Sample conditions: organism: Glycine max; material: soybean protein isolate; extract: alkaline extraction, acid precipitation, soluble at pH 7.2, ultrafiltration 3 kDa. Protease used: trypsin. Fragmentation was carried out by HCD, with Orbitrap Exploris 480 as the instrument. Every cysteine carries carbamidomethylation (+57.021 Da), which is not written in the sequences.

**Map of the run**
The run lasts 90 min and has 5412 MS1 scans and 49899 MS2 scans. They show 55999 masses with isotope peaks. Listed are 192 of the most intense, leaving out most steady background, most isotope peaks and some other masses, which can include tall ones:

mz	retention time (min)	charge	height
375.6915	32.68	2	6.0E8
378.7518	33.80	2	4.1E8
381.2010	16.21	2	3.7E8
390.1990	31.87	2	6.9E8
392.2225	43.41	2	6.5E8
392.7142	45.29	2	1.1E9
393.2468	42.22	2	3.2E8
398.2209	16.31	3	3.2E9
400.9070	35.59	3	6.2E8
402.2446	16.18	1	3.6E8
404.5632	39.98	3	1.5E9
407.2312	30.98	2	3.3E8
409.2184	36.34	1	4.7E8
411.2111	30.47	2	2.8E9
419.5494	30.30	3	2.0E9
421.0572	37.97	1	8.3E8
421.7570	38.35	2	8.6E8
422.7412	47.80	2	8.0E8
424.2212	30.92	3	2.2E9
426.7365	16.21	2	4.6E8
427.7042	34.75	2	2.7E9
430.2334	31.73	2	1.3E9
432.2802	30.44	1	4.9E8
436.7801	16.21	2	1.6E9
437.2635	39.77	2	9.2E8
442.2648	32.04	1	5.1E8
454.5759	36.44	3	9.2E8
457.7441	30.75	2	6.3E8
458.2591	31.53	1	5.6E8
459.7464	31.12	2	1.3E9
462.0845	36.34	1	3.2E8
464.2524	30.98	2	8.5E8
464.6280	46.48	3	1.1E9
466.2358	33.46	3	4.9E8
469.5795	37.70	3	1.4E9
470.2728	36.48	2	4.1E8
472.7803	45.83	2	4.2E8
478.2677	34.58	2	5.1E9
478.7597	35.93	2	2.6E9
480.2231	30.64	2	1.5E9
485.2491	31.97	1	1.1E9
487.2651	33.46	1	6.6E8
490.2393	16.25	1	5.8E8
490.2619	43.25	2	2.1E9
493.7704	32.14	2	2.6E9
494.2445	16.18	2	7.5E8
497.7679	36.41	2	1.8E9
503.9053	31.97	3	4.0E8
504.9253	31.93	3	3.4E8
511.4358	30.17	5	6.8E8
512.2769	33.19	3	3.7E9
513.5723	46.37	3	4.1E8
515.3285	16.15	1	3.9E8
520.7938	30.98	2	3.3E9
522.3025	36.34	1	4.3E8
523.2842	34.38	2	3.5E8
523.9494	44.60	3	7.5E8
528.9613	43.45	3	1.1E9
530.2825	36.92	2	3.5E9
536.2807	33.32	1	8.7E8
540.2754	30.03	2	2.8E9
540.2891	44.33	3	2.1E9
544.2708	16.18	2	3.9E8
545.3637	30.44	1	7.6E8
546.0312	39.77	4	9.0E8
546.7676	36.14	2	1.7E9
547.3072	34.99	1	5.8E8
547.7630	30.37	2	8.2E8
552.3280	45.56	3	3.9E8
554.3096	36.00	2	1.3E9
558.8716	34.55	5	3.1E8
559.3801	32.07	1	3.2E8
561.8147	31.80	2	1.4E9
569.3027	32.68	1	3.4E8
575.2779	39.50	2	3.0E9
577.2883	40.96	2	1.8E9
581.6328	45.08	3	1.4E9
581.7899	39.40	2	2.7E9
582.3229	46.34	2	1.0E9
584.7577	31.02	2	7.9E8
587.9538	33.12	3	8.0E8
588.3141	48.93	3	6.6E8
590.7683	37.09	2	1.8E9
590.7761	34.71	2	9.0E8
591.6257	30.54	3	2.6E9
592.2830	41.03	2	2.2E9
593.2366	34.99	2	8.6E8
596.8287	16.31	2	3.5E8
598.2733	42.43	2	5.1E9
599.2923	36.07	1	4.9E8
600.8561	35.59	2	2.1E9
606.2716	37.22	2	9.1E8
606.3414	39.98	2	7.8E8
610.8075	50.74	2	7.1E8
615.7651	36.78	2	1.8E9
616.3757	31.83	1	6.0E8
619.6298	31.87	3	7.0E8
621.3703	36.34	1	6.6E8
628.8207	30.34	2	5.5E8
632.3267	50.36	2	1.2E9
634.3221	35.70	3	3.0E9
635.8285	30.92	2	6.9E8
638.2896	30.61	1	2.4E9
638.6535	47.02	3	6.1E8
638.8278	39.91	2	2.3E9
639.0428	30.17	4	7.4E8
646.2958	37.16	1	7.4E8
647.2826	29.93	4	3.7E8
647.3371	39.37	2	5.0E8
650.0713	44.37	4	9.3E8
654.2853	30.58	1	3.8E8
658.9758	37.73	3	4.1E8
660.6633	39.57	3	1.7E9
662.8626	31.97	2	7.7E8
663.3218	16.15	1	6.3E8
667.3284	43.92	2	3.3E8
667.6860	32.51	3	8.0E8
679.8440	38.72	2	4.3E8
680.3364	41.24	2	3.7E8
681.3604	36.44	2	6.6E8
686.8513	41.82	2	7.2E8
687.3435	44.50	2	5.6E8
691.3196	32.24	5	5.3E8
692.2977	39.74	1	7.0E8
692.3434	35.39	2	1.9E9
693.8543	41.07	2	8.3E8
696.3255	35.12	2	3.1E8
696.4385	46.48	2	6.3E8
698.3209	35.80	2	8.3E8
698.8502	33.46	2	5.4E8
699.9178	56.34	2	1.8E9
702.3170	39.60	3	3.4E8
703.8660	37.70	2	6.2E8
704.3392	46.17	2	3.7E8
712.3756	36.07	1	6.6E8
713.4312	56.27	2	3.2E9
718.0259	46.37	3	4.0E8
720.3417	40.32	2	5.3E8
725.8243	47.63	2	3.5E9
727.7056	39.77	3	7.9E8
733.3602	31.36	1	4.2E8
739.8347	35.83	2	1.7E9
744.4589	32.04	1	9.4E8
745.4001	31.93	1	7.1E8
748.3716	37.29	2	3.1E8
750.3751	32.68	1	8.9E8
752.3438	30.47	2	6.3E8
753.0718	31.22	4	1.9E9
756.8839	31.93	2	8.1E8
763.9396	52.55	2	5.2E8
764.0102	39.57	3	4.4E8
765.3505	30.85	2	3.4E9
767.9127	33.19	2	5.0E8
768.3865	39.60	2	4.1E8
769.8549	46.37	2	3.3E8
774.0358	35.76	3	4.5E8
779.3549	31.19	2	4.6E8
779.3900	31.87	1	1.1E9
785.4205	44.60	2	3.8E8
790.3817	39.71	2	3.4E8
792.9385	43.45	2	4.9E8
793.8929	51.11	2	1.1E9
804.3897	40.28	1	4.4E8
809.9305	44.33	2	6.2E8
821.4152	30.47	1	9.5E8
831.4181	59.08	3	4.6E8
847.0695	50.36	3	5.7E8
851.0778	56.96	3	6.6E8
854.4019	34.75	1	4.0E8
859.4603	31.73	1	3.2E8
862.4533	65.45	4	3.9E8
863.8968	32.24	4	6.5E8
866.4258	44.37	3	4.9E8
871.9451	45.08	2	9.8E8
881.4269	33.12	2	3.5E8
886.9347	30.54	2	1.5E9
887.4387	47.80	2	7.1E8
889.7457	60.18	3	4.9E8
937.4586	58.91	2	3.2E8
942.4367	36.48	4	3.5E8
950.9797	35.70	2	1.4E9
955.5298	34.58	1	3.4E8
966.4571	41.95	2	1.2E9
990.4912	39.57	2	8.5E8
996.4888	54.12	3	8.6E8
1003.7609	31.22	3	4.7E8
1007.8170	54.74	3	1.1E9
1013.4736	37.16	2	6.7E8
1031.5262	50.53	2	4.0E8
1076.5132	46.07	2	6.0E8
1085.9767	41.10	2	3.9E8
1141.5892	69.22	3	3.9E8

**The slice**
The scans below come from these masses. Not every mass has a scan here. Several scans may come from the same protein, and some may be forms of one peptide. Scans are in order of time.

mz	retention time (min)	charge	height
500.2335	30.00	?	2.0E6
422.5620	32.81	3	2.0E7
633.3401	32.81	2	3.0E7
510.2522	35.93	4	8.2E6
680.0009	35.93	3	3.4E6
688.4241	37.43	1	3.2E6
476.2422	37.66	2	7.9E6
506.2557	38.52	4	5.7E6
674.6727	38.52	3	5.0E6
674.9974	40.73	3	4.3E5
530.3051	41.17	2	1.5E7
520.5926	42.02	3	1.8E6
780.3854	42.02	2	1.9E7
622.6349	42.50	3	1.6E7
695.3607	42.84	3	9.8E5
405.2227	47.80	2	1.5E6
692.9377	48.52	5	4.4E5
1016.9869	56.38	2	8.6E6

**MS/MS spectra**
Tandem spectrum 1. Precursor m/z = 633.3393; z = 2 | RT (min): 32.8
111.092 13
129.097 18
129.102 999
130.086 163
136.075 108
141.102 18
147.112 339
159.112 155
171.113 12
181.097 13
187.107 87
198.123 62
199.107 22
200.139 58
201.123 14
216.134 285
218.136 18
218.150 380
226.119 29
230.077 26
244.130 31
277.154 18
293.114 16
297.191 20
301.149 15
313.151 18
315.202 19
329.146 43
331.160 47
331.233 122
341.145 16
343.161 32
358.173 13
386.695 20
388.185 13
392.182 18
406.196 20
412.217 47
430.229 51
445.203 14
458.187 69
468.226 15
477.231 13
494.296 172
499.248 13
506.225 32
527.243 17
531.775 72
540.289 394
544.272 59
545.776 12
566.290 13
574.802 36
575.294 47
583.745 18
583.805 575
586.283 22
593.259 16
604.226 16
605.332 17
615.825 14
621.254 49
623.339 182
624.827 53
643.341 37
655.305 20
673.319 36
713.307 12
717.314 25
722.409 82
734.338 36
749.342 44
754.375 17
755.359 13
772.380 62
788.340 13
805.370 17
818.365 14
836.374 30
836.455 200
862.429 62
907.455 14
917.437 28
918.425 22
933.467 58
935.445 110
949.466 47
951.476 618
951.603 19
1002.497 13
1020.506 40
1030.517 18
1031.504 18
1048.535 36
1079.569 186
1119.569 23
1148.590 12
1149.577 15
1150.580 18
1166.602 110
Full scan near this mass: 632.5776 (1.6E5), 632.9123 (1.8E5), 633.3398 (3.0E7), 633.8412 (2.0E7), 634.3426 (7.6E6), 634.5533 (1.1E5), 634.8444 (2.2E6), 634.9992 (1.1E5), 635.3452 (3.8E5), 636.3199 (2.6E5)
Candidates, best first:
1) VSKDNVEYLAK (0.99)
From: Seed maturation protein PM22 (PM22, Q9XER5)
Fragment matches: 147.112 -> y1, 218.150 -> y2, 331.233 -> y3, 494.296 -> y4, 623.339 -> y5, 722.409 -> y6, 836.455 -> y7, 951.476 -> y8, 1079.569 -> y9, 540.289 -> y9(2+), 1166.602 -> y10, 583.805 -> y10(2+), 187.107 -> b2, 315.202 -> b3, 430.229 -> b4, 544.272 -> b5, 643.341 -> b6, 772.380 -> b7, 386.695 -> b7(2+), 935.445 -> b8, 468.226 -> b8(2+), 1048.535 -> b9, 1119.569 -> b10, 129.102 -> y1-H2O, 130.086 -> y1-NH3, 200.139 -> y2-H2O, 201.123 -> y2-NH3, 605.332 -> y5-H2O, 933.467 -> y8-H2O, 531.775 -> y9-NH3(2+), 1148.590 -> y10-H2O, 1149.577 -> y10-NH3, 574.802 -> y10-H2O(2+), 575.294 -> y10-NH3(2+), 297.191 -> b3-H2O, 412.217 -> b4-H2O, 527.243 -> b5-NH3, 754.375 -> b7-H2O, 755.359 -> b7-NH3, 917.437 -> b8-H2O, 918.425 -> b8-NH3, 1030.517 -> b9-H2O, 1031.504 -> b9-NH3, 159.112 -> a2, 907.455 -> a8, 624.827 -> prec-NH3(2+), 198.123 -> int. SK-H2O, 216.134 -> int. SK, 230.077 -> int. DN, 244.130 -> int. KD, 277.154 -> int. YL, 293.114 -> int. EY, 313.151 -> int. SKD-H2O, 329.146 -> int. DNV, 331.160 -> int. SKD, 343.161 -> int. NVE, 358.173 -> int. KDN, 388.185 -> int. EYL-H2O, 392.182 -> int. VEY, 406.196 -> int. EYL, 445.203 -> int. SKDN, 458.187 -> int. DNVE, 477.231 -> int. EYLA, 506.225 -> int. NVEY, 136.075 -> imm. Y, 1150.580 -> y10-NH3 13C

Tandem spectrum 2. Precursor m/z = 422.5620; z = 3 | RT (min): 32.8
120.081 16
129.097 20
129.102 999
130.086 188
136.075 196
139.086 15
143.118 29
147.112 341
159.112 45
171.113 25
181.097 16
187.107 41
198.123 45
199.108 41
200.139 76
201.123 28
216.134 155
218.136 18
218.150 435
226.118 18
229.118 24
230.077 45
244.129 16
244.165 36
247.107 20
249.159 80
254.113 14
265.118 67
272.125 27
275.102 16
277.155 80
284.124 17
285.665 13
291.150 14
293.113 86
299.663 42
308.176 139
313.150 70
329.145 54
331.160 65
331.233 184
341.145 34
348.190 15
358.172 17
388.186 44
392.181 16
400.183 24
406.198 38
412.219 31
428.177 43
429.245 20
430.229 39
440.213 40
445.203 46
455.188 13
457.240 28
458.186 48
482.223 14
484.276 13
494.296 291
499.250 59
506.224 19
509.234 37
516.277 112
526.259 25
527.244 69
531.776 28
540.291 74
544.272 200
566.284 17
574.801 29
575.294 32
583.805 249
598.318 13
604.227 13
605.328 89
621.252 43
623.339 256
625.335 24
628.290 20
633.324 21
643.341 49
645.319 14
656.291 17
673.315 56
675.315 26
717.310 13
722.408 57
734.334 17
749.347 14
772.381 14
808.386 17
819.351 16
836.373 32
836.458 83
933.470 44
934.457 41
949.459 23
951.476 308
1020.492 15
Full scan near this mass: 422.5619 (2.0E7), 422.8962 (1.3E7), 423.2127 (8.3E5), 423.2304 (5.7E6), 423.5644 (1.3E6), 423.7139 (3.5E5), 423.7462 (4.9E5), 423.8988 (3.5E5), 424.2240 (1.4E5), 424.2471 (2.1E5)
The same neutral mass as scan 1, at another charge and at about the same time. The peaks in common include scan 1's y3, y4, y5, y6, y7, y8, y9(2+) and y10(2+).
Candidates, best first:
1) VSKDNVEYLAK (0.99)
From: Seed maturation protein PM22 (PM22, Q9XER5)
Fragment matches: 147.112 -> y1, 218.150 -> y2, 331.233 -> y3, 494.296 -> y4, 623.339 -> y5, 722.408 -> y6, 836.458 -> y7, 951.476 -> y8, 540.291 -> y9(2+), 583.805 -> y10(2+), 187.107 -> b2, 430.229 -> b4, 544.272 -> b5, 643.341 -> b6, 772.381 -> b7, 129.102 -> y1-H2O, 130.086 -> y1-NH3, 200.139 -> y2-H2O, 201.123 -> y2-NH3, 605.328 -> y5-H2O, 933.470 -> y8-H2O, 934.457 -> y8-NH3, 531.776 -> y9-NH3(2+), 574.801 -> y10-H2O(2+), 575.294 -> y10-NH3(2+), 412.219 -> b4-H2O, 526.259 -> b5-H2O, 527.244 -> b5-NH3, 625.335 -> b6-H2O, 159.112 -> a2, 516.277 -> a5, 198.123 -> int. SK-H2O, 216.134 -> int. SK, 229.118 -> int. VE, 230.077 -> int. DN, 244.129 -> int. KD, 249.159 -> int. YL-CO, 265.118 -> int. EY-CO, 275.102 -> int. EY-H2O, 277.155 -> int. YL, 293.113 -> int. EY, 313.150 -> int. SKD-H2O, 329.145 -> int. DNV, 331.160 -> int. SKD, 348.190 -> int. YLA, 358.172 -> int. KDN, 388.186 -> int. EYL-H2O, 392.181 -> int. VEY, 406.198 -> int. EYL, 445.203 -> int. SKDN, 457.240 -> int. KDNV, 458.186 -> int. DNVE, 506.224 -> int. NVEY, 136.075 -> imm. Y

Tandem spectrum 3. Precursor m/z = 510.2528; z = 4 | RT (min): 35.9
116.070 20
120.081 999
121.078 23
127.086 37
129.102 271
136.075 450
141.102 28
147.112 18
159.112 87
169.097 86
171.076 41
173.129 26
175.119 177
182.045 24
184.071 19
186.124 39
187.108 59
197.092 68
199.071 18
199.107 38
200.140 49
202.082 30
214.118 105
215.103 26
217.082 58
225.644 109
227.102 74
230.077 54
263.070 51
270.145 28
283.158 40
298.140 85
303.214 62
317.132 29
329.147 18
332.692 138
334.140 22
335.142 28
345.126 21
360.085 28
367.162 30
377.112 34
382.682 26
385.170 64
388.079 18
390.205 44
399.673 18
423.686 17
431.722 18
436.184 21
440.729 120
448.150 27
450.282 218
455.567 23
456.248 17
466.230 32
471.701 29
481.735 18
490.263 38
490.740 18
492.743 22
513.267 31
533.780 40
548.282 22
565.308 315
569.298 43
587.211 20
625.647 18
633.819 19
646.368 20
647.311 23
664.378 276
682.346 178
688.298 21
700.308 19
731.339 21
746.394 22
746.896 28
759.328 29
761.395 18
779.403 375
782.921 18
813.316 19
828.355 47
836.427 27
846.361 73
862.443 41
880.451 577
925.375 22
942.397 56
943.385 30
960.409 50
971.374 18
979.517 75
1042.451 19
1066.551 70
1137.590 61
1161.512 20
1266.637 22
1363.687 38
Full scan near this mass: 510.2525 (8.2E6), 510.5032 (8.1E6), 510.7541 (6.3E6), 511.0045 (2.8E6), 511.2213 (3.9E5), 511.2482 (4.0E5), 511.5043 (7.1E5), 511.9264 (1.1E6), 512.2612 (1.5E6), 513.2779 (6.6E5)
Candidates, best first:
1) VNDM[Oxidation]AKPEASVTDVDFKR (0.99)
From: Seed maturation protein PM22 (PM22, Q9XER5)
Fragment matches: 175.119 -> y1, 303.214 -> y2, 450.282 -> y3, 225.644 -> y3(2+), 565.308 -> y4, 283.158 -> y4(2+), 664.378 -> y5, 332.692 -> y5(2+), 779.403 -> y6, 390.205 -> y6(2+), 880.451 -> y7, 440.729 -> y7(2+), 979.517 -> y8, 490.263 -> y8(2+), 1066.551 -> y9, 533.780 -> y9(2+), 1137.590 -> y10, 569.298 -> y10(2+), 1266.637 -> y11, 633.819 -> y11(2+), 1363.687 -> y12, 682.346 -> y12(2+), 746.394 -> y13(2+), 214.118 -> b2, 329.147 -> b3, 548.282 -> y4-NH3, 646.368 -> y5-H2O, 761.395 -> y6-H2O, 862.443 -> y7-H2O, 431.722 -> y7-H2O(2+), 197.092 -> b2-NH3, 1042.451 -> b10-NH3, 186.124 -> a2, 159.112 -> int. SV-CO, 169.097 -> int. SV-H2O, 187.108 -> int. SV, 199.071 -> int. TD-H2O, 199.107 -> int. PE-CO, 200.140 -> int. AK, 202.082 -> int. ND-CO, 215.103 -> int. DV, 217.082 -> int. TD, 227.102 -> int. PE, 230.077 -> int. ND, 263.070 -> int. DM[Oxidation], 298.140 -> int. PEA, 377.112 -> int. NDM[Oxidation], 385.170 -> int. PEAS, 448.150 -> int. NDM[Oxidation]A, 120.081 -> imm. F, 746.896 -> y13(2+) 13C

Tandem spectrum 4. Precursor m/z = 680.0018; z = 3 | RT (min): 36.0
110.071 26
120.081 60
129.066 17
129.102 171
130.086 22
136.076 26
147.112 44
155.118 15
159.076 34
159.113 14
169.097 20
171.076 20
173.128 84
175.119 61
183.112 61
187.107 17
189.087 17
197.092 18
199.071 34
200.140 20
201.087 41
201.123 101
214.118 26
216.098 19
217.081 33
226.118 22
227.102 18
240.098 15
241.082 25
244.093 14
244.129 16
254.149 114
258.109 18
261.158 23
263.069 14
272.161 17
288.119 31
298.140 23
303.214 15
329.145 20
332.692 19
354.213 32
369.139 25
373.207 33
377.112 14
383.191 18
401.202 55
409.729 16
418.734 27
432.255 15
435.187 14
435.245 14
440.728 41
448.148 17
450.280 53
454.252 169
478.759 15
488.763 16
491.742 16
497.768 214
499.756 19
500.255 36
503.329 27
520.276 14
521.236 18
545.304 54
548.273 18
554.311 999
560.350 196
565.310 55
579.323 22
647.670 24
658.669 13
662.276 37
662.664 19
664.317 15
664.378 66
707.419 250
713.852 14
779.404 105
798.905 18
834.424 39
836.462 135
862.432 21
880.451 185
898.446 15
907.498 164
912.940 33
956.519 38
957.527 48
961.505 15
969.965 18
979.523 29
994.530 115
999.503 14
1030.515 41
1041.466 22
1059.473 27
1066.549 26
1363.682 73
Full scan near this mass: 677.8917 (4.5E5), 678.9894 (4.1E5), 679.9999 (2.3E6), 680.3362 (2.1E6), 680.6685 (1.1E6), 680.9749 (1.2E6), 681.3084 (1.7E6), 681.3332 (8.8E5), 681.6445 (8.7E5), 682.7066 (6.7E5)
The same neutral mass as scan 3, at another charge and at about the same time. Recurring here: scan 3's y5, y5(2+), y6, y7, y7(2+), y8, y9 and y12.
Candidates, best first:
1) VNDM[Oxidation]AKPEASVTDVDFKR (0.99)
From: Seed maturation protein PM22 (PM22, Q9XER5)
Fragment matches: 175.119 -> y1, 303.214 -> y2, 450.280 -> y3, 565.310 -> y4, 664.378 -> y5, 332.692 -> y5(2+), 779.404 -> y6, 880.451 -> y7, 440.728 -> y7(2+), 979.523 -> y8, 1066.549 -> y9, 1363.682 -> y12, 912.940 -> y16(2+), 969.965 -> y17(2+), 214.118 -> b2, 329.145 -> b3, 1059.473 -> b10, 862.432 -> y7-H2O, 961.505 -> y8-H2O, 197.092 -> b2-NH3, 1041.466 -> b10-H2O, 521.236 -> b10-H2O(2+), 658.669 -> prec-CH4SO(3+), 120.081 -> imm. F

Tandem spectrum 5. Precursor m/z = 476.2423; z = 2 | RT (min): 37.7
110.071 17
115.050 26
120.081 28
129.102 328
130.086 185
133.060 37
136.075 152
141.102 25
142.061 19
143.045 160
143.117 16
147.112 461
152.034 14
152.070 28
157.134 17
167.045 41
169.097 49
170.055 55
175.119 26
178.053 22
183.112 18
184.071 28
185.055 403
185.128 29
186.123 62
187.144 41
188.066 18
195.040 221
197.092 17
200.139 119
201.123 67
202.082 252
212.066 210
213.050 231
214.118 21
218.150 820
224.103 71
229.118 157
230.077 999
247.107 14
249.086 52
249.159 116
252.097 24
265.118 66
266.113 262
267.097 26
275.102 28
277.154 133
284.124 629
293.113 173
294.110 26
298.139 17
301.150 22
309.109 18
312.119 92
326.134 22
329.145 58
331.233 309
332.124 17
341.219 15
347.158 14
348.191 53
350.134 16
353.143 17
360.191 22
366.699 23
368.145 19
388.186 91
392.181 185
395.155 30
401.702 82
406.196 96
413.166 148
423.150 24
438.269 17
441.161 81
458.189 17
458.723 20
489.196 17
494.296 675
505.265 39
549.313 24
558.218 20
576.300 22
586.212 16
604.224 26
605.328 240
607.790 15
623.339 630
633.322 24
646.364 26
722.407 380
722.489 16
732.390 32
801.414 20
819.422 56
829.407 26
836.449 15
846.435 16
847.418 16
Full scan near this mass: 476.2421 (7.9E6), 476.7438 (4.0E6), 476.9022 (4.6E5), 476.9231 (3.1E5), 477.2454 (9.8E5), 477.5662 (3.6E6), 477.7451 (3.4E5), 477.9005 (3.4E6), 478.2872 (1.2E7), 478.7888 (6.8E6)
Compared with scan 1, this peptide measures about 314.19 Da lighter. Recurring here: that scan's y1, y2, y3, y4, y5, y6 and y7. Moved by the same mass: that scan's b5 to 230.077 (b2 here), b6 to 329.145 (b3 here), b7 to 458.189 (b4 here).
Candidates, best first:
1) DNVEYLAK (0.99)
From: Seed maturation protein PM22 (PM22, Q9XER5)
Fragment matches: 147.112 -> y1, 218.150 -> y2, 331.233 -> y3, 494.296 -> y4, 623.339 -> y5, 722.407 -> y6, 836.449 -> y7, 230.077 -> b2, 329.145 -> b3, 458.189 -> b4, 129.102 -> y1-H2O, 130.086 -> y1-NH3, 200.139 -> y2-H2O, 201.123 -> y2-NH3, 605.328 -> y5-H2O, 819.422 -> y7-NH3, 212.066 -> b2-H2O, 213.050 -> b2-NH3, 312.119 -> b3-NH3, 441.161 -> b4-NH3, 604.224 -> b5-NH3, 202.082 -> a2, 301.150 -> a3, 157.134 -> int. LA-CO, 185.128 -> int. LA, 186.123 -> int. NV-CO, 214.118 -> int. NV, 229.118 -> int. VE, 249.159 -> int. YL-CO, 265.118 -> int. EY-CO, 275.102 -> int. EY-H2O, 277.154 -> int. YL, 293.113 -> int. EY, 348.191 -> int. YLA, 388.186 -> int. EYL-H2O, 392.181 -> int. VEY, 406.196 -> int. EYL, 505.265 -> int. VEYL, 136.075 -> imm. Y

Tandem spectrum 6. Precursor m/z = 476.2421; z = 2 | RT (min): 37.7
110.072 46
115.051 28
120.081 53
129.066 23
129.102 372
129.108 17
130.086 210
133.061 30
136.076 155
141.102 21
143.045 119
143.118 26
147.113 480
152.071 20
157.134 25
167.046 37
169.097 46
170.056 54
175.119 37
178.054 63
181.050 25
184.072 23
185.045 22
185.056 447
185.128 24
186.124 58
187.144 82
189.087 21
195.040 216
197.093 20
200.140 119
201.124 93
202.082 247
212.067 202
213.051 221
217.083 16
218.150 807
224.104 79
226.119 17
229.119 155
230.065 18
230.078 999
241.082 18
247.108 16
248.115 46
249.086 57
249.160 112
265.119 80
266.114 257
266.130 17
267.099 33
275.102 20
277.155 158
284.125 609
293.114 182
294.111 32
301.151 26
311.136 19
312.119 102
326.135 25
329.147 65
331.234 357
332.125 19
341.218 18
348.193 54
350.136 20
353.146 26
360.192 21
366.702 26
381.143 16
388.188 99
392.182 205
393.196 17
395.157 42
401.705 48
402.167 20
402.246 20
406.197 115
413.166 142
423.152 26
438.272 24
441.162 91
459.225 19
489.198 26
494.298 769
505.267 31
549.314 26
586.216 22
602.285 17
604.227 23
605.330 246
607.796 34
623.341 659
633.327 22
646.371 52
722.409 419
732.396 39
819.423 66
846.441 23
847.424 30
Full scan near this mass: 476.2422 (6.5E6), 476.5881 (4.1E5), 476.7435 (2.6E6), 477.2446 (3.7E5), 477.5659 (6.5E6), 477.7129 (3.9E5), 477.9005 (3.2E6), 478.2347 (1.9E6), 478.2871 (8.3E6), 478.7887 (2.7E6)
The same precursor as scan 5 and at about the same time. Recurring here: scan 5's b2, b3, y1, y2, y3, y4, y5 and y6.
Candidates, best first:
1) DNVEYLAK (0.99)
From: Seed maturation protein PM22 (PM22, Q9XER5)
Fragment matches: 147.113 -> y1, 218.150 -> y2, 331.234 -> y3, 494.298 -> y4, 623.341 -> y5, 722.409 -> y6, 230.078 -> b2, 329.147 -> b3, 129.102 -> y1-H2O, 130.086 -> y1-NH3, 200.140 -> y2-H2O, 201.124 -> y2-NH3, 605.330 -> y5-H2O, 819.423 -> y7-NH3, 212.067 -> b2-H2O, 213.051 -> b2-NH3, 311.136 -> b3-H2O, 312.119 -> b3-NH3, 441.162 -> b4-NH3, 604.227 -> b5-NH3, 202.082 -> a2, 301.151 -> a3, 157.134 -> int. LA-CO, 185.128 -> int. LA, 229.119 -> int. VE, 249.160 -> int. YL-CO, 265.119 -> int. EY-CO, 275.102 -> int. EY-H2O, 277.155 -> int. YL, 293.114 -> int. EY, 348.193 -> int. YLA, 388.188 -> int. EYL-H2O, 392.182 -> int. VEY, 406.197 -> int. EYL, 505.267 -> int. VEYL, 136.076 -> imm. Y

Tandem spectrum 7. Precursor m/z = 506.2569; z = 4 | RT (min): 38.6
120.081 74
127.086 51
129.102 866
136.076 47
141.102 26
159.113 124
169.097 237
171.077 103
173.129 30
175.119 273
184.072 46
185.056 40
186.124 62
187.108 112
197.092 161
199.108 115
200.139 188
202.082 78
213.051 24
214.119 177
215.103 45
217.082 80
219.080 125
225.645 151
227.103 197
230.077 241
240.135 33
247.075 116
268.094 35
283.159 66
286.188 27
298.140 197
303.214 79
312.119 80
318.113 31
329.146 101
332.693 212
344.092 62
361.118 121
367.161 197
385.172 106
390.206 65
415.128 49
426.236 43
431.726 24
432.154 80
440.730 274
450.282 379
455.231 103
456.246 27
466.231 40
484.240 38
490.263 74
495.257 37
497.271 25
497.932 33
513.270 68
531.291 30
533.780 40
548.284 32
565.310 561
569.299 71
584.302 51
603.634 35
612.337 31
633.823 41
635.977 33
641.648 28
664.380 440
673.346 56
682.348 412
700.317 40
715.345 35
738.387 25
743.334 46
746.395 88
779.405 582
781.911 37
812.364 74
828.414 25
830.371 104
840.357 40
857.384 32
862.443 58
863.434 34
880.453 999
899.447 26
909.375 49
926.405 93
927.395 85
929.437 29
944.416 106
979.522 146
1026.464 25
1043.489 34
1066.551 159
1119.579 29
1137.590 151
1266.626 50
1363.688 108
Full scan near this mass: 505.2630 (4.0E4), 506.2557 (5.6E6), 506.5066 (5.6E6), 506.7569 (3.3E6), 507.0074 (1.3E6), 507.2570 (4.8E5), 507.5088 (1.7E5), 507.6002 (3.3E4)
Compared with scan 3, the neutral mass is about 15.98 Da lighter. Recurring here: scan 3's y9(2+), y10, y10(2+), y11, y11(2+), y12, y12(2+) and y13(2+).
Candidates, best first:
1) VNDMAKPEASVTDVDFKR (0.90)
From: Seed maturation protein PM22 (PM22, Q9XER5)
Fragment matches: 175.119 -> y1, 303.214 -> y2, 450.282 -> y3, 225.645 -> y3(2+), 565.310 -> y4, 283.159 -> y4(2+), 664.380 -> y5, 332.693 -> y5(2+), 779.405 -> y6, 390.206 -> y6(2+), 880.453 -> y7, 440.730 -> y7(2+), 979.522 -> y8, 490.263 -> y8(2+), 1066.551 -> y9, 533.780 -> y9(2+), 1137.590 -> y10, 569.299 -> y10(2+), 1266.626 -> y11, 633.823 -> y11(2+), 1363.688 -> y12, 682.348 -> y12(2+), 455.231 -> y12(3+), 746.395 -> y13(2+), 497.932 -> y13(3+), 781.911 -> y14(2+), 603.634 -> y16(3+), 641.648 -> y17(3+), 214.119 -> b2, 329.146 -> b3, 1043.489 -> b10, 286.188 -> y2-NH3, 548.284 -> y4-NH3, 862.443 -> y7-H2O, 863.434 -> y7-NH3, 431.726 -> y7-H2O(2+), 1119.579 -> y10-H2O, 673.346 -> y12-H2O(2+), 197.092 -> b2-NH3, 312.119 -> b3-NH3, 1026.464 -> b10-NH3, 186.124 -> a2, 159.113 -> int. SV-CO, 169.097 -> int. SV-H2O, 187.108 -> int. SV, 199.108 -> int. PE-CO, 200.139 -> int. AK, 202.082 -> int. ND-CO, 215.103 -> int. DV, 217.082 -> int. TD, 219.080 -> int. DM-CO, 227.103 -> int. PE, 230.077 -> int. ND, 247.075 -> int. DM, 298.140 -> int. PEA, 318.113 -> int. DMA, 361.118 -> int. NDM, 385.172 -> int. PEAS, 426.236 -> int. AKPE, 432.154 -> int. NDMA, 484.240 -> int. PEASV, 120.081 -> imm. F

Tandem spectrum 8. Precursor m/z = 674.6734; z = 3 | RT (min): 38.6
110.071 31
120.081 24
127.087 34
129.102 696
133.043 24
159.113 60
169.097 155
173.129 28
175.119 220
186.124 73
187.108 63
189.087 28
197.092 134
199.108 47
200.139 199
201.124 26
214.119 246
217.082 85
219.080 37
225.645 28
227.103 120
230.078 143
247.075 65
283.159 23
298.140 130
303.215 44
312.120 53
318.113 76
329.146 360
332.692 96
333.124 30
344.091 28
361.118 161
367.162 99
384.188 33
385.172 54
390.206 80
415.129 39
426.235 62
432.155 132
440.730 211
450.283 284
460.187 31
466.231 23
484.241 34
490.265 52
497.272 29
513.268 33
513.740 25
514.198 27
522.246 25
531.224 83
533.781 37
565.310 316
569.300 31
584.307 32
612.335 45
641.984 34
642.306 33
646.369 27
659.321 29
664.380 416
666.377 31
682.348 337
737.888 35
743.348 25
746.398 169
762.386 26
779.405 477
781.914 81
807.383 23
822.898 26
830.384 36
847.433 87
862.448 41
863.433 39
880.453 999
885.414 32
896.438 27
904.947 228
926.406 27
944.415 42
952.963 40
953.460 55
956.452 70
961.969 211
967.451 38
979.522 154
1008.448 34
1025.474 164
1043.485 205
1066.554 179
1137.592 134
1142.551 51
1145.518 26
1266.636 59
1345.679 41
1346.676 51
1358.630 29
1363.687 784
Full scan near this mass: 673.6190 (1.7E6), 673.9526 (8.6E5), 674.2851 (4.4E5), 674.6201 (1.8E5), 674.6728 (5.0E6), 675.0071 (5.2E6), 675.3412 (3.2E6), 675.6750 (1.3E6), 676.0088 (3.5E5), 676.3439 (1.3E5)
The same neutral mass as scan 7, in a different charge state and at about the same time. The peaks in common include that scan's y9(2+), y10, y10(2+), y11, y12, y12(2+), y13(2+) and y14(2+).
Candidates, best first:
1) VNDMAKPEASVTDVDFKR (0.90)
From: Seed maturation protein PM22 (PM22, Q9XER5)
Fragment matches: 175.119 -> y1, 303.215 -> y2, 450.283 -> y3, 225.645 -> y3(2+), 565.310 -> y4, 283.159 -> y4(2+), 664.380 -> y5, 332.692 -> y5(2+), 779.405 -> y6, 390.206 -> y6(2+), 880.453 -> y7, 440.730 -> y7(2+), 979.522 -> y8, 490.265 -> y8(2+), 1066.554 -> y9, 533.781 -> y9(2+), 1137.592 -> y10, 569.300 -> y10(2+), 1266.636 -> y11, 1363.687 -> y12, 682.348 -> y12(2+), 746.398 -> y13(2+), 781.914 -> y14(2+), 847.433 -> y15(2+), 904.947 -> y16(2+), 961.969 -> y17(2+), 214.119 -> b2, 329.146 -> b3, 460.187 -> b4, 531.224 -> b5, 659.321 -> b6, 885.414 -> b8, 956.452 -> b9, 1043.485 -> b10, 522.246 -> b10(2+), 1142.551 -> b11, 1358.630 -> b13, 646.369 -> y5-H2O, 762.386 -> y6-NH3, 862.448 -> y7-H2O, 863.433 -> y7-NH3, 1345.679 -> y12-H2O, 737.888 -> y13-NH3(2+), 896.438 -> y16-NH3(2+), 952.963 -> y17-H2O(2+), 953.460 -> y17-NH3(2+), 197.092 -> b2-NH3, 312.120 -> b3-NH3, 514.198 -> b5-NH3, 1025.474 -> b10-H2O, 186.124 -> a2, 159.113 -> int. SV-CO, 169.097 -> int. SV-H2O, 173.129 -> int. VT-CO, 187.108 -> int. SV, 189.087 -> int. TD-CO, 199.108 -> int. PE-CO, 200.139 -> int. AK, 201.124 -> int. VT, 217.082 -> int. TD, 219.080 -> int. DM-CO, 227.103 -> int. PE, 230.078 -> int. ND, 247.075 -> int. DM, 298.140 -> int. PEA, 318.113 -> int. DMA, 361.118 -> int. NDM, 385.172 -> int. PEAS, 426.235 -> int. AKPE, 432.155 -> int. NDMA, 484.241 -> int. PEASV, 120.081 -> imm. F, 1346.676 -> y12-H2O 13C

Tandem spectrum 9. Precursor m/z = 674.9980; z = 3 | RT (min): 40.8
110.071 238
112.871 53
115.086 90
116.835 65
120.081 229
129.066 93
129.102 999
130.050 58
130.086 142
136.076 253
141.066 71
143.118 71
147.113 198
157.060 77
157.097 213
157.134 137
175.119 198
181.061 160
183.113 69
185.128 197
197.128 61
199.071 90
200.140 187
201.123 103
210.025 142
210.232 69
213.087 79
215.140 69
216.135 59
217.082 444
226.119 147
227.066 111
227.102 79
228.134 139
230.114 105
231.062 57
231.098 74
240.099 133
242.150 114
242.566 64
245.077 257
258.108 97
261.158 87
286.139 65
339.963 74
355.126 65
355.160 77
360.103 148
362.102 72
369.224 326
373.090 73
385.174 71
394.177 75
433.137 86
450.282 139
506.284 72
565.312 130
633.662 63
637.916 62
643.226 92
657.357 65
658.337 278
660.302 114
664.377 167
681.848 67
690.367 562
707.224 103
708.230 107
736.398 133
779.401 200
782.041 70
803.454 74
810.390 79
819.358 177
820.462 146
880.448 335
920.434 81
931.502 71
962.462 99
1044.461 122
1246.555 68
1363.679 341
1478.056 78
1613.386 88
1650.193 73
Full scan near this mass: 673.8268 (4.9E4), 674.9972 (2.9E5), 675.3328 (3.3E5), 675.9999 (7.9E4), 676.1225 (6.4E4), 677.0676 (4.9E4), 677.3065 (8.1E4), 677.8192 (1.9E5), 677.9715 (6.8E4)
Relative to scan 7, the neutral mass is about 0.97 Da heavier. Recurring here: that scan's y1, y3, y4, y5, y6, y7 and y12. Moved by the same mass: that scan's b10 to 1044.461.
Candidates, best first:
1) VN[Deamidated]DMAKPEASVTDVDFKR (0.95)
From: Seed maturation protein PM22 (PM22, Q9XER5)
Fragment matches: 175.119 -> y1, 450.282 -> y3, 565.312 -> y4, 664.377 -> y5, 779.401 -> y6, 880.448 -> y7, 1363.679 -> y12, 962.462 -> y17(2+), 660.302 -> b6, 1044.461 -> b10, 120.081 -> imm. F

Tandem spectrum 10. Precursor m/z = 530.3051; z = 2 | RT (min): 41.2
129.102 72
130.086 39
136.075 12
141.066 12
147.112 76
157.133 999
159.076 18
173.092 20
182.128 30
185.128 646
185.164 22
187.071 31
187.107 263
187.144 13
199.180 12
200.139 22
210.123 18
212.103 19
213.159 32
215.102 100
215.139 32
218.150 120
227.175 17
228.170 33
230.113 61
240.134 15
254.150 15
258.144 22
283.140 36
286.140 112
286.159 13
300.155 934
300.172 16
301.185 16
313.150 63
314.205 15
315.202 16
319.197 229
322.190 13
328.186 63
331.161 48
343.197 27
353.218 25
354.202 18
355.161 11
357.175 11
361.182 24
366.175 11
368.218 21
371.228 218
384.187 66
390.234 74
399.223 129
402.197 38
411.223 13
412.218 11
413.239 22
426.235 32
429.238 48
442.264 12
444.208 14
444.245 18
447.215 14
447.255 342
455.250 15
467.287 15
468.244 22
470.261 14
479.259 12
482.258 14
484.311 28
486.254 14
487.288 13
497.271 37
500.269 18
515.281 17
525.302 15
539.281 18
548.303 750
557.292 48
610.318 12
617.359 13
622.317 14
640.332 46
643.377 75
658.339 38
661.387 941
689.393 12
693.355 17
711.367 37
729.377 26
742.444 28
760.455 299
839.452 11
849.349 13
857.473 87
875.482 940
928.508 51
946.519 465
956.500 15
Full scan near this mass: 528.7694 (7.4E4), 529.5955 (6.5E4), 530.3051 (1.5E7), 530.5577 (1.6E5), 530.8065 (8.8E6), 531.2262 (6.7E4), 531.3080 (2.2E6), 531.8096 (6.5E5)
Candidates, best first:
1) LADVLTGATAK (0.99)
From: SMP domain-containing protein (PM24, I1LE41)
Fragment matches: 147.112 -> y1, 218.150 -> y2, 319.197 -> y3, 390.234 -> y4, 447.255 -> y5, 548.303 -> y6, 661.387 -> y7, 760.455 -> y8, 875.482 -> y9, 946.519 -> y10, 185.128 -> b2, 300.155 -> b3, 399.223 -> b4, 129.102 -> y1-H2O, 130.086 -> y1-NH3, 200.139 -> y2-H2O, 301.185 -> y3-H2O, 643.377 -> y7-H2O, 322.190 -> y7-H2O(2+), 742.444 -> y8-H2O, 857.473 -> y9-H2O, 928.508 -> y10-H2O, 157.133 -> a2, 371.228 -> a4, 141.066 -> int. TG-H2O, 159.076 -> int. TG, 173.092 -> int. AT, 185.164 -> int. VL-CO, 187.071 -> int. AD, 187.107 -> int. DV-CO, 187.144 -> int. LT-CO, 212.103 -> int. TGA-H2O, 213.159 -> int. VL, 215.102 -> int. DV, 215.139 -> int. LT, 230.113 -> int. TGA, 286.140 -> int. ADV, 314.205 -> int. VLT, 328.186 -> int. DVL, 331.161 -> int. TGAT, 343.197 -> int. LTGA

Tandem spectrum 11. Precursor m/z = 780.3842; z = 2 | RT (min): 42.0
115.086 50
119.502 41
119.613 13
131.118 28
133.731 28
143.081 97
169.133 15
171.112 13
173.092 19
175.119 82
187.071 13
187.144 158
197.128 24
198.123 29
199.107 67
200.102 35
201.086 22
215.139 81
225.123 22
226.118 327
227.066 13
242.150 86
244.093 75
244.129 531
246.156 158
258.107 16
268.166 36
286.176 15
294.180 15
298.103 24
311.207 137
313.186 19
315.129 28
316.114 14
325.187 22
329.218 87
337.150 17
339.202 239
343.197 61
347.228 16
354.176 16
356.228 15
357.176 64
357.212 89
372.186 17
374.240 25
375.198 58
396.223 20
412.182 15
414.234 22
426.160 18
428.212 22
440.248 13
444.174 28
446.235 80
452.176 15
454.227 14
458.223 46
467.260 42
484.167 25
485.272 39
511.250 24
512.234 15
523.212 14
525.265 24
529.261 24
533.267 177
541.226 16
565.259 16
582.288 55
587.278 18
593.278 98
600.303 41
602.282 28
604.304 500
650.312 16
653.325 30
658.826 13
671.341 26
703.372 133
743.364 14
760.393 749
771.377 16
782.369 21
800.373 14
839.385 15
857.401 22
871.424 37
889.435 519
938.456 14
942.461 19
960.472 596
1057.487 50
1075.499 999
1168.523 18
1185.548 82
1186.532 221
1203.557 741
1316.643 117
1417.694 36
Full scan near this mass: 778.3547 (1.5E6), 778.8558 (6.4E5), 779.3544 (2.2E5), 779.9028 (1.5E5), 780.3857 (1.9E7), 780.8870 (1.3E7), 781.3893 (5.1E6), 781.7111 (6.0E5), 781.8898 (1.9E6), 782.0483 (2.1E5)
Candidates, best first:
1) AATLQDAEGVASAEAR (0.99)
From: SMP domain-containing protein (PM24, I1LE41)
Fragment matches: 175.119 -> y1, 246.156 -> y2, 375.198 -> y3, 446.235 -> y4, 533.267 -> y5, 604.304 -> y6, 703.372 -> y7, 760.393 -> y8, 889.435 -> y9, 960.472 -> y10, 1075.499 -> y11, 1203.557 -> y12, 602.282 -> y12(2+), 1316.643 -> y13, 658.826 -> y13(2+), 1417.694 -> y14, 143.081 -> b2, 244.129 -> b3, 357.212 -> b4, 485.272 -> b5, 600.303 -> b6, 671.341 -> b7, 800.373 -> b8, 857.401 -> b9, 587.278 -> y6-NH3, 743.364 -> y8-NH3, 372.186 -> y8-NH3(2+), 871.424 -> y9-H2O, 942.461 -> y10-H2O, 1057.487 -> y11-H2O, 1185.548 -> y12-H2O, 1186.532 -> y12-NH3, 593.278 -> y12-H2O(2+), 650.312 -> y13-NH3(2+), 226.118 -> b3-H2O, 339.202 -> b4-H2O, 467.260 -> b5-H2O, 582.288 -> b6-H2O, 653.325 -> b7-H2O, 782.369 -> b8-H2O, 839.385 -> b9-H2O, 938.456 -> b10-H2O, 115.086 -> a2, 329.218 -> a4, 771.377 -> prec-H2O(2+), 171.112 -> int. VA, 173.092 -> int. AT, 187.071 -> int. DA, 187.144 -> int. TL-CO, 197.128 -> int. TL-H2O, 201.086 -> int. AE, 215.139 -> int. TL, 242.150 -> int. LQ, 244.093 -> int. QD, 258.107 -> int. AEG, 268.166 -> int. ATL-H2O, 286.176 -> int. ATL, 298.103 -> int. DAE-H2O, 315.129 -> int. QDA, 316.114 -> int. DAE, 325.187 -> int. TLQ-H2O, 343.197 -> int. TLQ, 357.176 -> int. LQD, 414.234 -> int. ATLQ, 428.212 -> int. LQDA, 444.174 -> int. QDAE, 458.223 -> int. TLQD

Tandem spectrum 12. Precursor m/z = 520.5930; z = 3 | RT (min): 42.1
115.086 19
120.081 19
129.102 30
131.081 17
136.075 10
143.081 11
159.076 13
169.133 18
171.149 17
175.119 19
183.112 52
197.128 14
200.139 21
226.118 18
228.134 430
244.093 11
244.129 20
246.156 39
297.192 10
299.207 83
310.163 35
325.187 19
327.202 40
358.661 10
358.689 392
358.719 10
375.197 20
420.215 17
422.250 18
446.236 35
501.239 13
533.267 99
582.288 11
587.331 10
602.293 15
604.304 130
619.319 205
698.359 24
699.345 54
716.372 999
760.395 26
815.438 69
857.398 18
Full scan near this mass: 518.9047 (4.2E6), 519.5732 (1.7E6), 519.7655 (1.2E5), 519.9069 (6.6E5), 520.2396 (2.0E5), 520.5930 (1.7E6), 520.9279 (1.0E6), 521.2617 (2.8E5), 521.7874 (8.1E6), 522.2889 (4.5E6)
The same neutral mass as scan 11, in a different charge state and at about the same time. Recurring here: that scan's b9, y1, y2, y3, y4, y5, y6 and y8.
Candidates, best first:
1) AATLQDAEGVASAEAR (0.99)
From: SMP domain-containing protein (PM24, I1LE41)
Fragment matches: 175.119 -> y1, 246.156 -> y2, 375.197 -> y3, 446.236 -> y4, 533.267 -> y5, 604.304 -> y6, 760.395 -> y8, 143.081 -> b2, 244.129 -> b3, 857.398 -> b9, 226.118 -> b3-H2O, 582.288 -> b6-H2O, 115.086 -> a2

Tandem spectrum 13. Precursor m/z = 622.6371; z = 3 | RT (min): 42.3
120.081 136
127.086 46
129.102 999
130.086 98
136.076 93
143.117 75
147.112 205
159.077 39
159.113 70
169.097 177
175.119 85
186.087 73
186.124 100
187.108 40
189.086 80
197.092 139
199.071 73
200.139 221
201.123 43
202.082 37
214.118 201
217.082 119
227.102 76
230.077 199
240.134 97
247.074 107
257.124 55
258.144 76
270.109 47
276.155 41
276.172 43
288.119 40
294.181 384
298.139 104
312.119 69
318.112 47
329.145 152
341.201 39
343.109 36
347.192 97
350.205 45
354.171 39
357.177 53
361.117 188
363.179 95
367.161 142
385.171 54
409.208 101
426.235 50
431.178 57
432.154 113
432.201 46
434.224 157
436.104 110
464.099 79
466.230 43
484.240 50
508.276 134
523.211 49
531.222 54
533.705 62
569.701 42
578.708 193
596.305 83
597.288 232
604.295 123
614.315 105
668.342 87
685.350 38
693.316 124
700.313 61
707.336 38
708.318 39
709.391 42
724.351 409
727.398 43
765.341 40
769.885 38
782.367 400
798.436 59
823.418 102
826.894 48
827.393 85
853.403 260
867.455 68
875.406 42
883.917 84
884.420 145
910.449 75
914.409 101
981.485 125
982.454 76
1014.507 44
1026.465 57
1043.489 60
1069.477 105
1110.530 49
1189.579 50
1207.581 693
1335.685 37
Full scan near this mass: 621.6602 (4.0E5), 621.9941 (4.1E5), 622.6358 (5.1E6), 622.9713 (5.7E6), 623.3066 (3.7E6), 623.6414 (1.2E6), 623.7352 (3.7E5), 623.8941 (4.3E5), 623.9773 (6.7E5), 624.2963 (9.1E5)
Against scan 8, this peptide measures about 156.11 Da lighter. Shared peaks include scan 8's b2, b3, b5 and b10. Shifted by that mass: that scan's y3 to 294.181 (y2 here), y4 to 409.208 (y3 here), y5 to 508.276 (y4 here), y7 to 724.351 (y6 here), y8 to 823.418 (y7 here).
Candidates, best first:
1) VNDMAKPEASVTDVDFK (0.99)
From: Seed maturation protein PM22 (PM22, Q9XER5)
Fragment matches: 147.112 -> y1, 294.181 -> y2, 409.208 -> y3, 508.276 -> y4, 724.351 -> y6, 823.418 -> y7, 910.449 -> y8, 981.485 -> y9, 1110.530 -> y10, 1207.581 -> y11, 604.295 -> y11(2+), 1335.685 -> y12, 668.342 -> y12(2+), 826.894 -> y15(2+), 883.917 -> y16(2+), 214.118 -> b2, 329.145 -> b3, 531.222 -> b5, 1043.489 -> b10, 129.102 -> y1-H2O, 130.086 -> y1-NH3, 276.172 -> y2-H2O, 1189.579 -> y11-H2O, 875.406 -> y16-NH3(2+), 197.092 -> b2-NH3, 312.119 -> b3-NH3, 186.124 -> a2, 240.134 -> int. ASV-H2O, 258.144 -> int. ASV, 270.109 -> int. EAS-H2O, 288.119 -> int. EAS, 298.139 -> int. PEA, 318.112 -> int. DMA, 361.117 -> int. NDM, 385.171 -> int. PEAS, 426.235 -> int. AKPE, 431.178 -> int. TDVD, 432.154 -> int. NDMA, 484.240 -> int. PEASV, 120.081 -> imm. F, 827.393 -> y15(2+) 13C, 884.420 -> y16(2+) 13C

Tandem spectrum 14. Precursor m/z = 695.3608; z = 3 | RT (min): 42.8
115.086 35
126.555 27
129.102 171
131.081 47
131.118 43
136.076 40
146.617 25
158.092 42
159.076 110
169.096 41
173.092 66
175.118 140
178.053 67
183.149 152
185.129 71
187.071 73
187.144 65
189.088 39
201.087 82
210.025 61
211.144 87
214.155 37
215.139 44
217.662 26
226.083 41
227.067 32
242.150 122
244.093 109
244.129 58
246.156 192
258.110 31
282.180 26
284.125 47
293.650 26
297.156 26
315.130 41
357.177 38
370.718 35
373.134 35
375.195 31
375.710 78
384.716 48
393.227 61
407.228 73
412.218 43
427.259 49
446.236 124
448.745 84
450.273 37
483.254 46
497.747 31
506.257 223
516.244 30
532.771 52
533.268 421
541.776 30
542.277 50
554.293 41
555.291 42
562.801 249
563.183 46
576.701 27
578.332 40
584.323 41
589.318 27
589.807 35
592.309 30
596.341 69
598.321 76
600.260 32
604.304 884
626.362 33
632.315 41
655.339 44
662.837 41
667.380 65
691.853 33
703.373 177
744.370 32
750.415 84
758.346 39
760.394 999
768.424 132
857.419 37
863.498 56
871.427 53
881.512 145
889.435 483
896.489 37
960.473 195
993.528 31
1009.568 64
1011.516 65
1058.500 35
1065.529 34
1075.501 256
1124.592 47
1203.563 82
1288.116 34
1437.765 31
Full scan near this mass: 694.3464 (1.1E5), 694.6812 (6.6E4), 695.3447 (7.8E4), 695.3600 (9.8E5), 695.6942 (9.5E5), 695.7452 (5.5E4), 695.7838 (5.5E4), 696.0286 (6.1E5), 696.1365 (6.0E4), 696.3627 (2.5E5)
Against scan 12, this peptide measures about 524.30 Da heavier. Recurring here: that scan's y1, y2, y3, y4, y5, y6 and y8. Shifted by that mass: scan 12's b2 to 667.380 (b7 here), b3 to 768.424 (b8 here).
Candidates, best first:
1) LPADKAATLQDAEGVASAEAR (0.99)
From: SMP domain-containing protein (PM24, I1LE41)
Fragment matches: 175.118 -> y1, 246.156 -> y2, 375.195 -> y3, 446.236 -> y4, 533.268 -> y5, 604.304 -> y6, 703.373 -> y7, 760.394 -> y8, 889.435 -> y9, 960.473 -> y10, 1075.501 -> y11, 1203.563 -> y12, 211.144 -> b2, 282.180 -> b3, 596.341 -> b6, 667.380 -> b7, 768.424 -> b8, 384.716 -> b8(2+), 881.512 -> b9, 1009.568 -> b10, 1124.592 -> b11, 562.801 -> b11(2+), 598.321 -> b12(2+), 662.837 -> b13(2+), 158.092 -> y1-NH3, 516.244 -> y5-NH3, 293.650 -> y6-H2O(2+), 871.427 -> y9-H2O, 578.332 -> b6-H2O, 750.415 -> b8-H2O, 375.710 -> b8-H2O(2+), 863.498 -> b9-H2O, 554.293 -> b11-NH3(2+), 589.318 -> b12-H2O(2+), 589.807 -> b12-NH3(2+), 183.149 -> a2, 131.081 -> int. AS-CO, 159.076 -> int. AS, 169.096 -> int. PA, 173.092 -> int. AT, 187.071 -> int. AD, 187.144 -> int. TL-CO, 201.087 -> int. AE, 214.155 -> int. LQ-CO, 215.139 -> int. TL, 242.150 -> int. LQ, 244.093 -> int. QD, 244.129 -> int. DK, 258.110 -> int. AEG, 284.125 -> int. PAD, 315.130 -> int. QDA, 357.177 -> int. LQD, 373.134 -> int. DAEG, 412.218 -> int. PADK, 483.254 -> int. PADKA

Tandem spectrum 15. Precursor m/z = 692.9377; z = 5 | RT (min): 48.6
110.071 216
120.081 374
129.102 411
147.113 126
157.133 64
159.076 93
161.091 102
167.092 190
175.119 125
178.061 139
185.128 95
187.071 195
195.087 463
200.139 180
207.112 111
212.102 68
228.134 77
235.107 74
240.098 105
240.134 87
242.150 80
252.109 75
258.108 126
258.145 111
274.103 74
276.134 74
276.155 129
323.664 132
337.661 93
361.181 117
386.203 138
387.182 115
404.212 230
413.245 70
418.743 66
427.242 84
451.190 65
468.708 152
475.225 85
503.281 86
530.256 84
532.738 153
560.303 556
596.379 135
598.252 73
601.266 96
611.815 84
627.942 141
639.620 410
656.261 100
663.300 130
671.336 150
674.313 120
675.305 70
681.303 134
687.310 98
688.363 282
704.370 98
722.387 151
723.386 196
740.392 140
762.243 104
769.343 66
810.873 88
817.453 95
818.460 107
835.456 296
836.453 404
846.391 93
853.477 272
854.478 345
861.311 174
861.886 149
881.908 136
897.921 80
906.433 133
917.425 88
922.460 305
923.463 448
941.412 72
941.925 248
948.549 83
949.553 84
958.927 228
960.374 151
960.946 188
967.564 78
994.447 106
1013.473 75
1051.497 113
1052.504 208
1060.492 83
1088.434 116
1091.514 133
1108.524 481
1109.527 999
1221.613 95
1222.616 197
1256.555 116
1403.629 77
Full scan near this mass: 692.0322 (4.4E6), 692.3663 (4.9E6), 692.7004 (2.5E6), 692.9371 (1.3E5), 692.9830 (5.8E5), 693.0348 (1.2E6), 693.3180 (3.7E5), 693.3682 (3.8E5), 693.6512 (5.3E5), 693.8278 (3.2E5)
Candidates, best first:
1) ATGSNVITPGGLAAMAQSAAAYNADCKHDQDKVK (0.90)
From: SMP domain-containing protein (PM24, I1LE41)
Fragment matches: 147.113 -> y1, 810.873 -> y13(2+), 846.391 -> y14(2+), 881.908 -> y15(2+), 917.425 -> y16(2+), 960.946 -> y17(2+), 1060.492 -> y19(2+), 906.433 -> y26(3+), 530.256 -> b6, 129.102 -> y1-H2O, 212.102 -> b3-H2O, 110.071 -> imm. H
Apparently also in the isolation window: EQKPLGSIIGESFQGVQEK (3+), giving 258.108 -> b2, 276.155 -> y2, 386.203 -> b3, 404.212 -> y3, 503.281 -> y4, 560.303 -> y5, 688.363 -> y6, 740.392 -> b7, 853.477 -> b8, 922.460 -> y8, 1051.497 -> y9, 1108.524 -> y10, 1221.613 -> y11

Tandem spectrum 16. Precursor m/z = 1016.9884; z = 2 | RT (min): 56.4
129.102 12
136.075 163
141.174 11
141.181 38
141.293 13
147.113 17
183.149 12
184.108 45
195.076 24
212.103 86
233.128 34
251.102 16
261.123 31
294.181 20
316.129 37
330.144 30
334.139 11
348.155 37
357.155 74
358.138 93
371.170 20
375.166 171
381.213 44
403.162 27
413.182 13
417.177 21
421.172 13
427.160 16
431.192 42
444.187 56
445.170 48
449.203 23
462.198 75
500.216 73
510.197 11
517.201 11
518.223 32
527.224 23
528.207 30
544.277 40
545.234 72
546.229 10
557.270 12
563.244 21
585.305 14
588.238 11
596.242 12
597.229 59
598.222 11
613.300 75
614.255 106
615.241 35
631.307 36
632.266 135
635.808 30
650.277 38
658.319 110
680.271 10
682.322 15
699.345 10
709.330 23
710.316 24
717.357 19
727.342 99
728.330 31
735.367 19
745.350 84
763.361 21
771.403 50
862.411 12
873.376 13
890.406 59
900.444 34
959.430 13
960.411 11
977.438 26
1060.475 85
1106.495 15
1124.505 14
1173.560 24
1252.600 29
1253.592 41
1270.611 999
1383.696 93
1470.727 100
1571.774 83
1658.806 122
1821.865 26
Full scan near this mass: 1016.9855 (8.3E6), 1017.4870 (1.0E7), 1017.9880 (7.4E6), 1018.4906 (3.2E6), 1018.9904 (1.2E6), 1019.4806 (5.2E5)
Candidates, best first:
1) NPYSTSIPICEINYSFK (0.99)
From: Seed maturation protein PM22 (PM22, Q9XER5)
Fragment matches: 147.113 -> y1, 294.181 -> y2, 381.213 -> y3, 544.277 -> y4, 658.319 -> y5, 771.403 -> y6, 900.444 -> y7, 1060.475 -> y8, 1173.560 -> y9, 1270.611 -> y10, 635.808 -> y10(2+), 1383.696 -> y11, 1470.727 -> y12, 1571.774 -> y13, 1658.806 -> y14, 1821.865 -> y15, 212.103 -> b2, 375.166 -> b3, 462.198 -> b4, 563.244 -> b5, 650.277 -> b6, 763.361 -> b7, 129.102 -> y1-H2O, 1252.600 -> y10-H2O, 1253.592 -> y10-NH3, 195.076 -> b2-NH3, 357.155 -> b3-H2O, 358.138 -> b3-NH3, 444.187 -> b4-H2O, 445.170 -> b4-NH3, 545.234 -> b5-H2O, 632.266 -> b6-H2O, 745.350 -> b7-H2O, 184.108 -> a2, 735.367 -> a7, 233.128 -> int. PY-CO, 251.102 -> int. YS, 261.123 -> int. PY, 330.144 -> int. PYS-H2O, 348.155 -> int. PYS, 403.162 -> int. ICE, 449.203 -> int. PYST, 500.216 -> int. PICE, 613.300 -> int. PICEI, 727.342 -> int. PICEIN, 136.075 -> imm. Y

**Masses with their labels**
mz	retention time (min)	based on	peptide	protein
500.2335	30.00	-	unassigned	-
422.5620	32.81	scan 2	VSKDNVEYLAK	PM22
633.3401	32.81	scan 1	VSKDNVEYLAK	PM22
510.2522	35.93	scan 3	VNDM[Oxidation]AKPEASVTDVDFKR	PM22
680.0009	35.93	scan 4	VNDM[Oxidation]AKPEASVTDVDFKR	PM22
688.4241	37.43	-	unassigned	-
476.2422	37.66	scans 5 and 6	DNVEYLAK	PM22
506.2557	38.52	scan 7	VNDMAKPEASVTDVDFKR	PM22
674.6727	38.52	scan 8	VNDMAKPEASVTDVDFKR	PM22
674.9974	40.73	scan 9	VN[Deamidated]DMAKPEASVTDVDFKR	PM22
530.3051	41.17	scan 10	LADVLTGATAK	PM24
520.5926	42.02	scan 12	AATLQDAEGVASAEAR	PM24
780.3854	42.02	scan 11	AATLQDAEGVASAEAR	PM24
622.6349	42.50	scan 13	VNDMAKPEASVTDVDFK	PM22
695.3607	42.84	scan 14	LPADKAATLQDAEGVASAEAR	PM24
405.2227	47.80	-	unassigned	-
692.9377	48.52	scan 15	ATGSNVITPGGLAAMAQSAAAYNADCKHDQDKVK	PM24
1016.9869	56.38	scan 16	NPYSTSIPICEINYSFK	PM22

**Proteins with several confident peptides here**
- Scans 1, 2, 3, 4, 5, 6, 7, 8, 9, 13 and 16: 5 peptides of Seed maturation protein PM22 (PM22, Q9XER5). These scans cover residues 16-44 and 49-65 of its 152 residues.
- Scans 10, 11, 12, 14 and 15: 4 peptides of SMP domain-containing protein (PM24, I1LE41). These scans cover residues 164-229 of its 256 residues.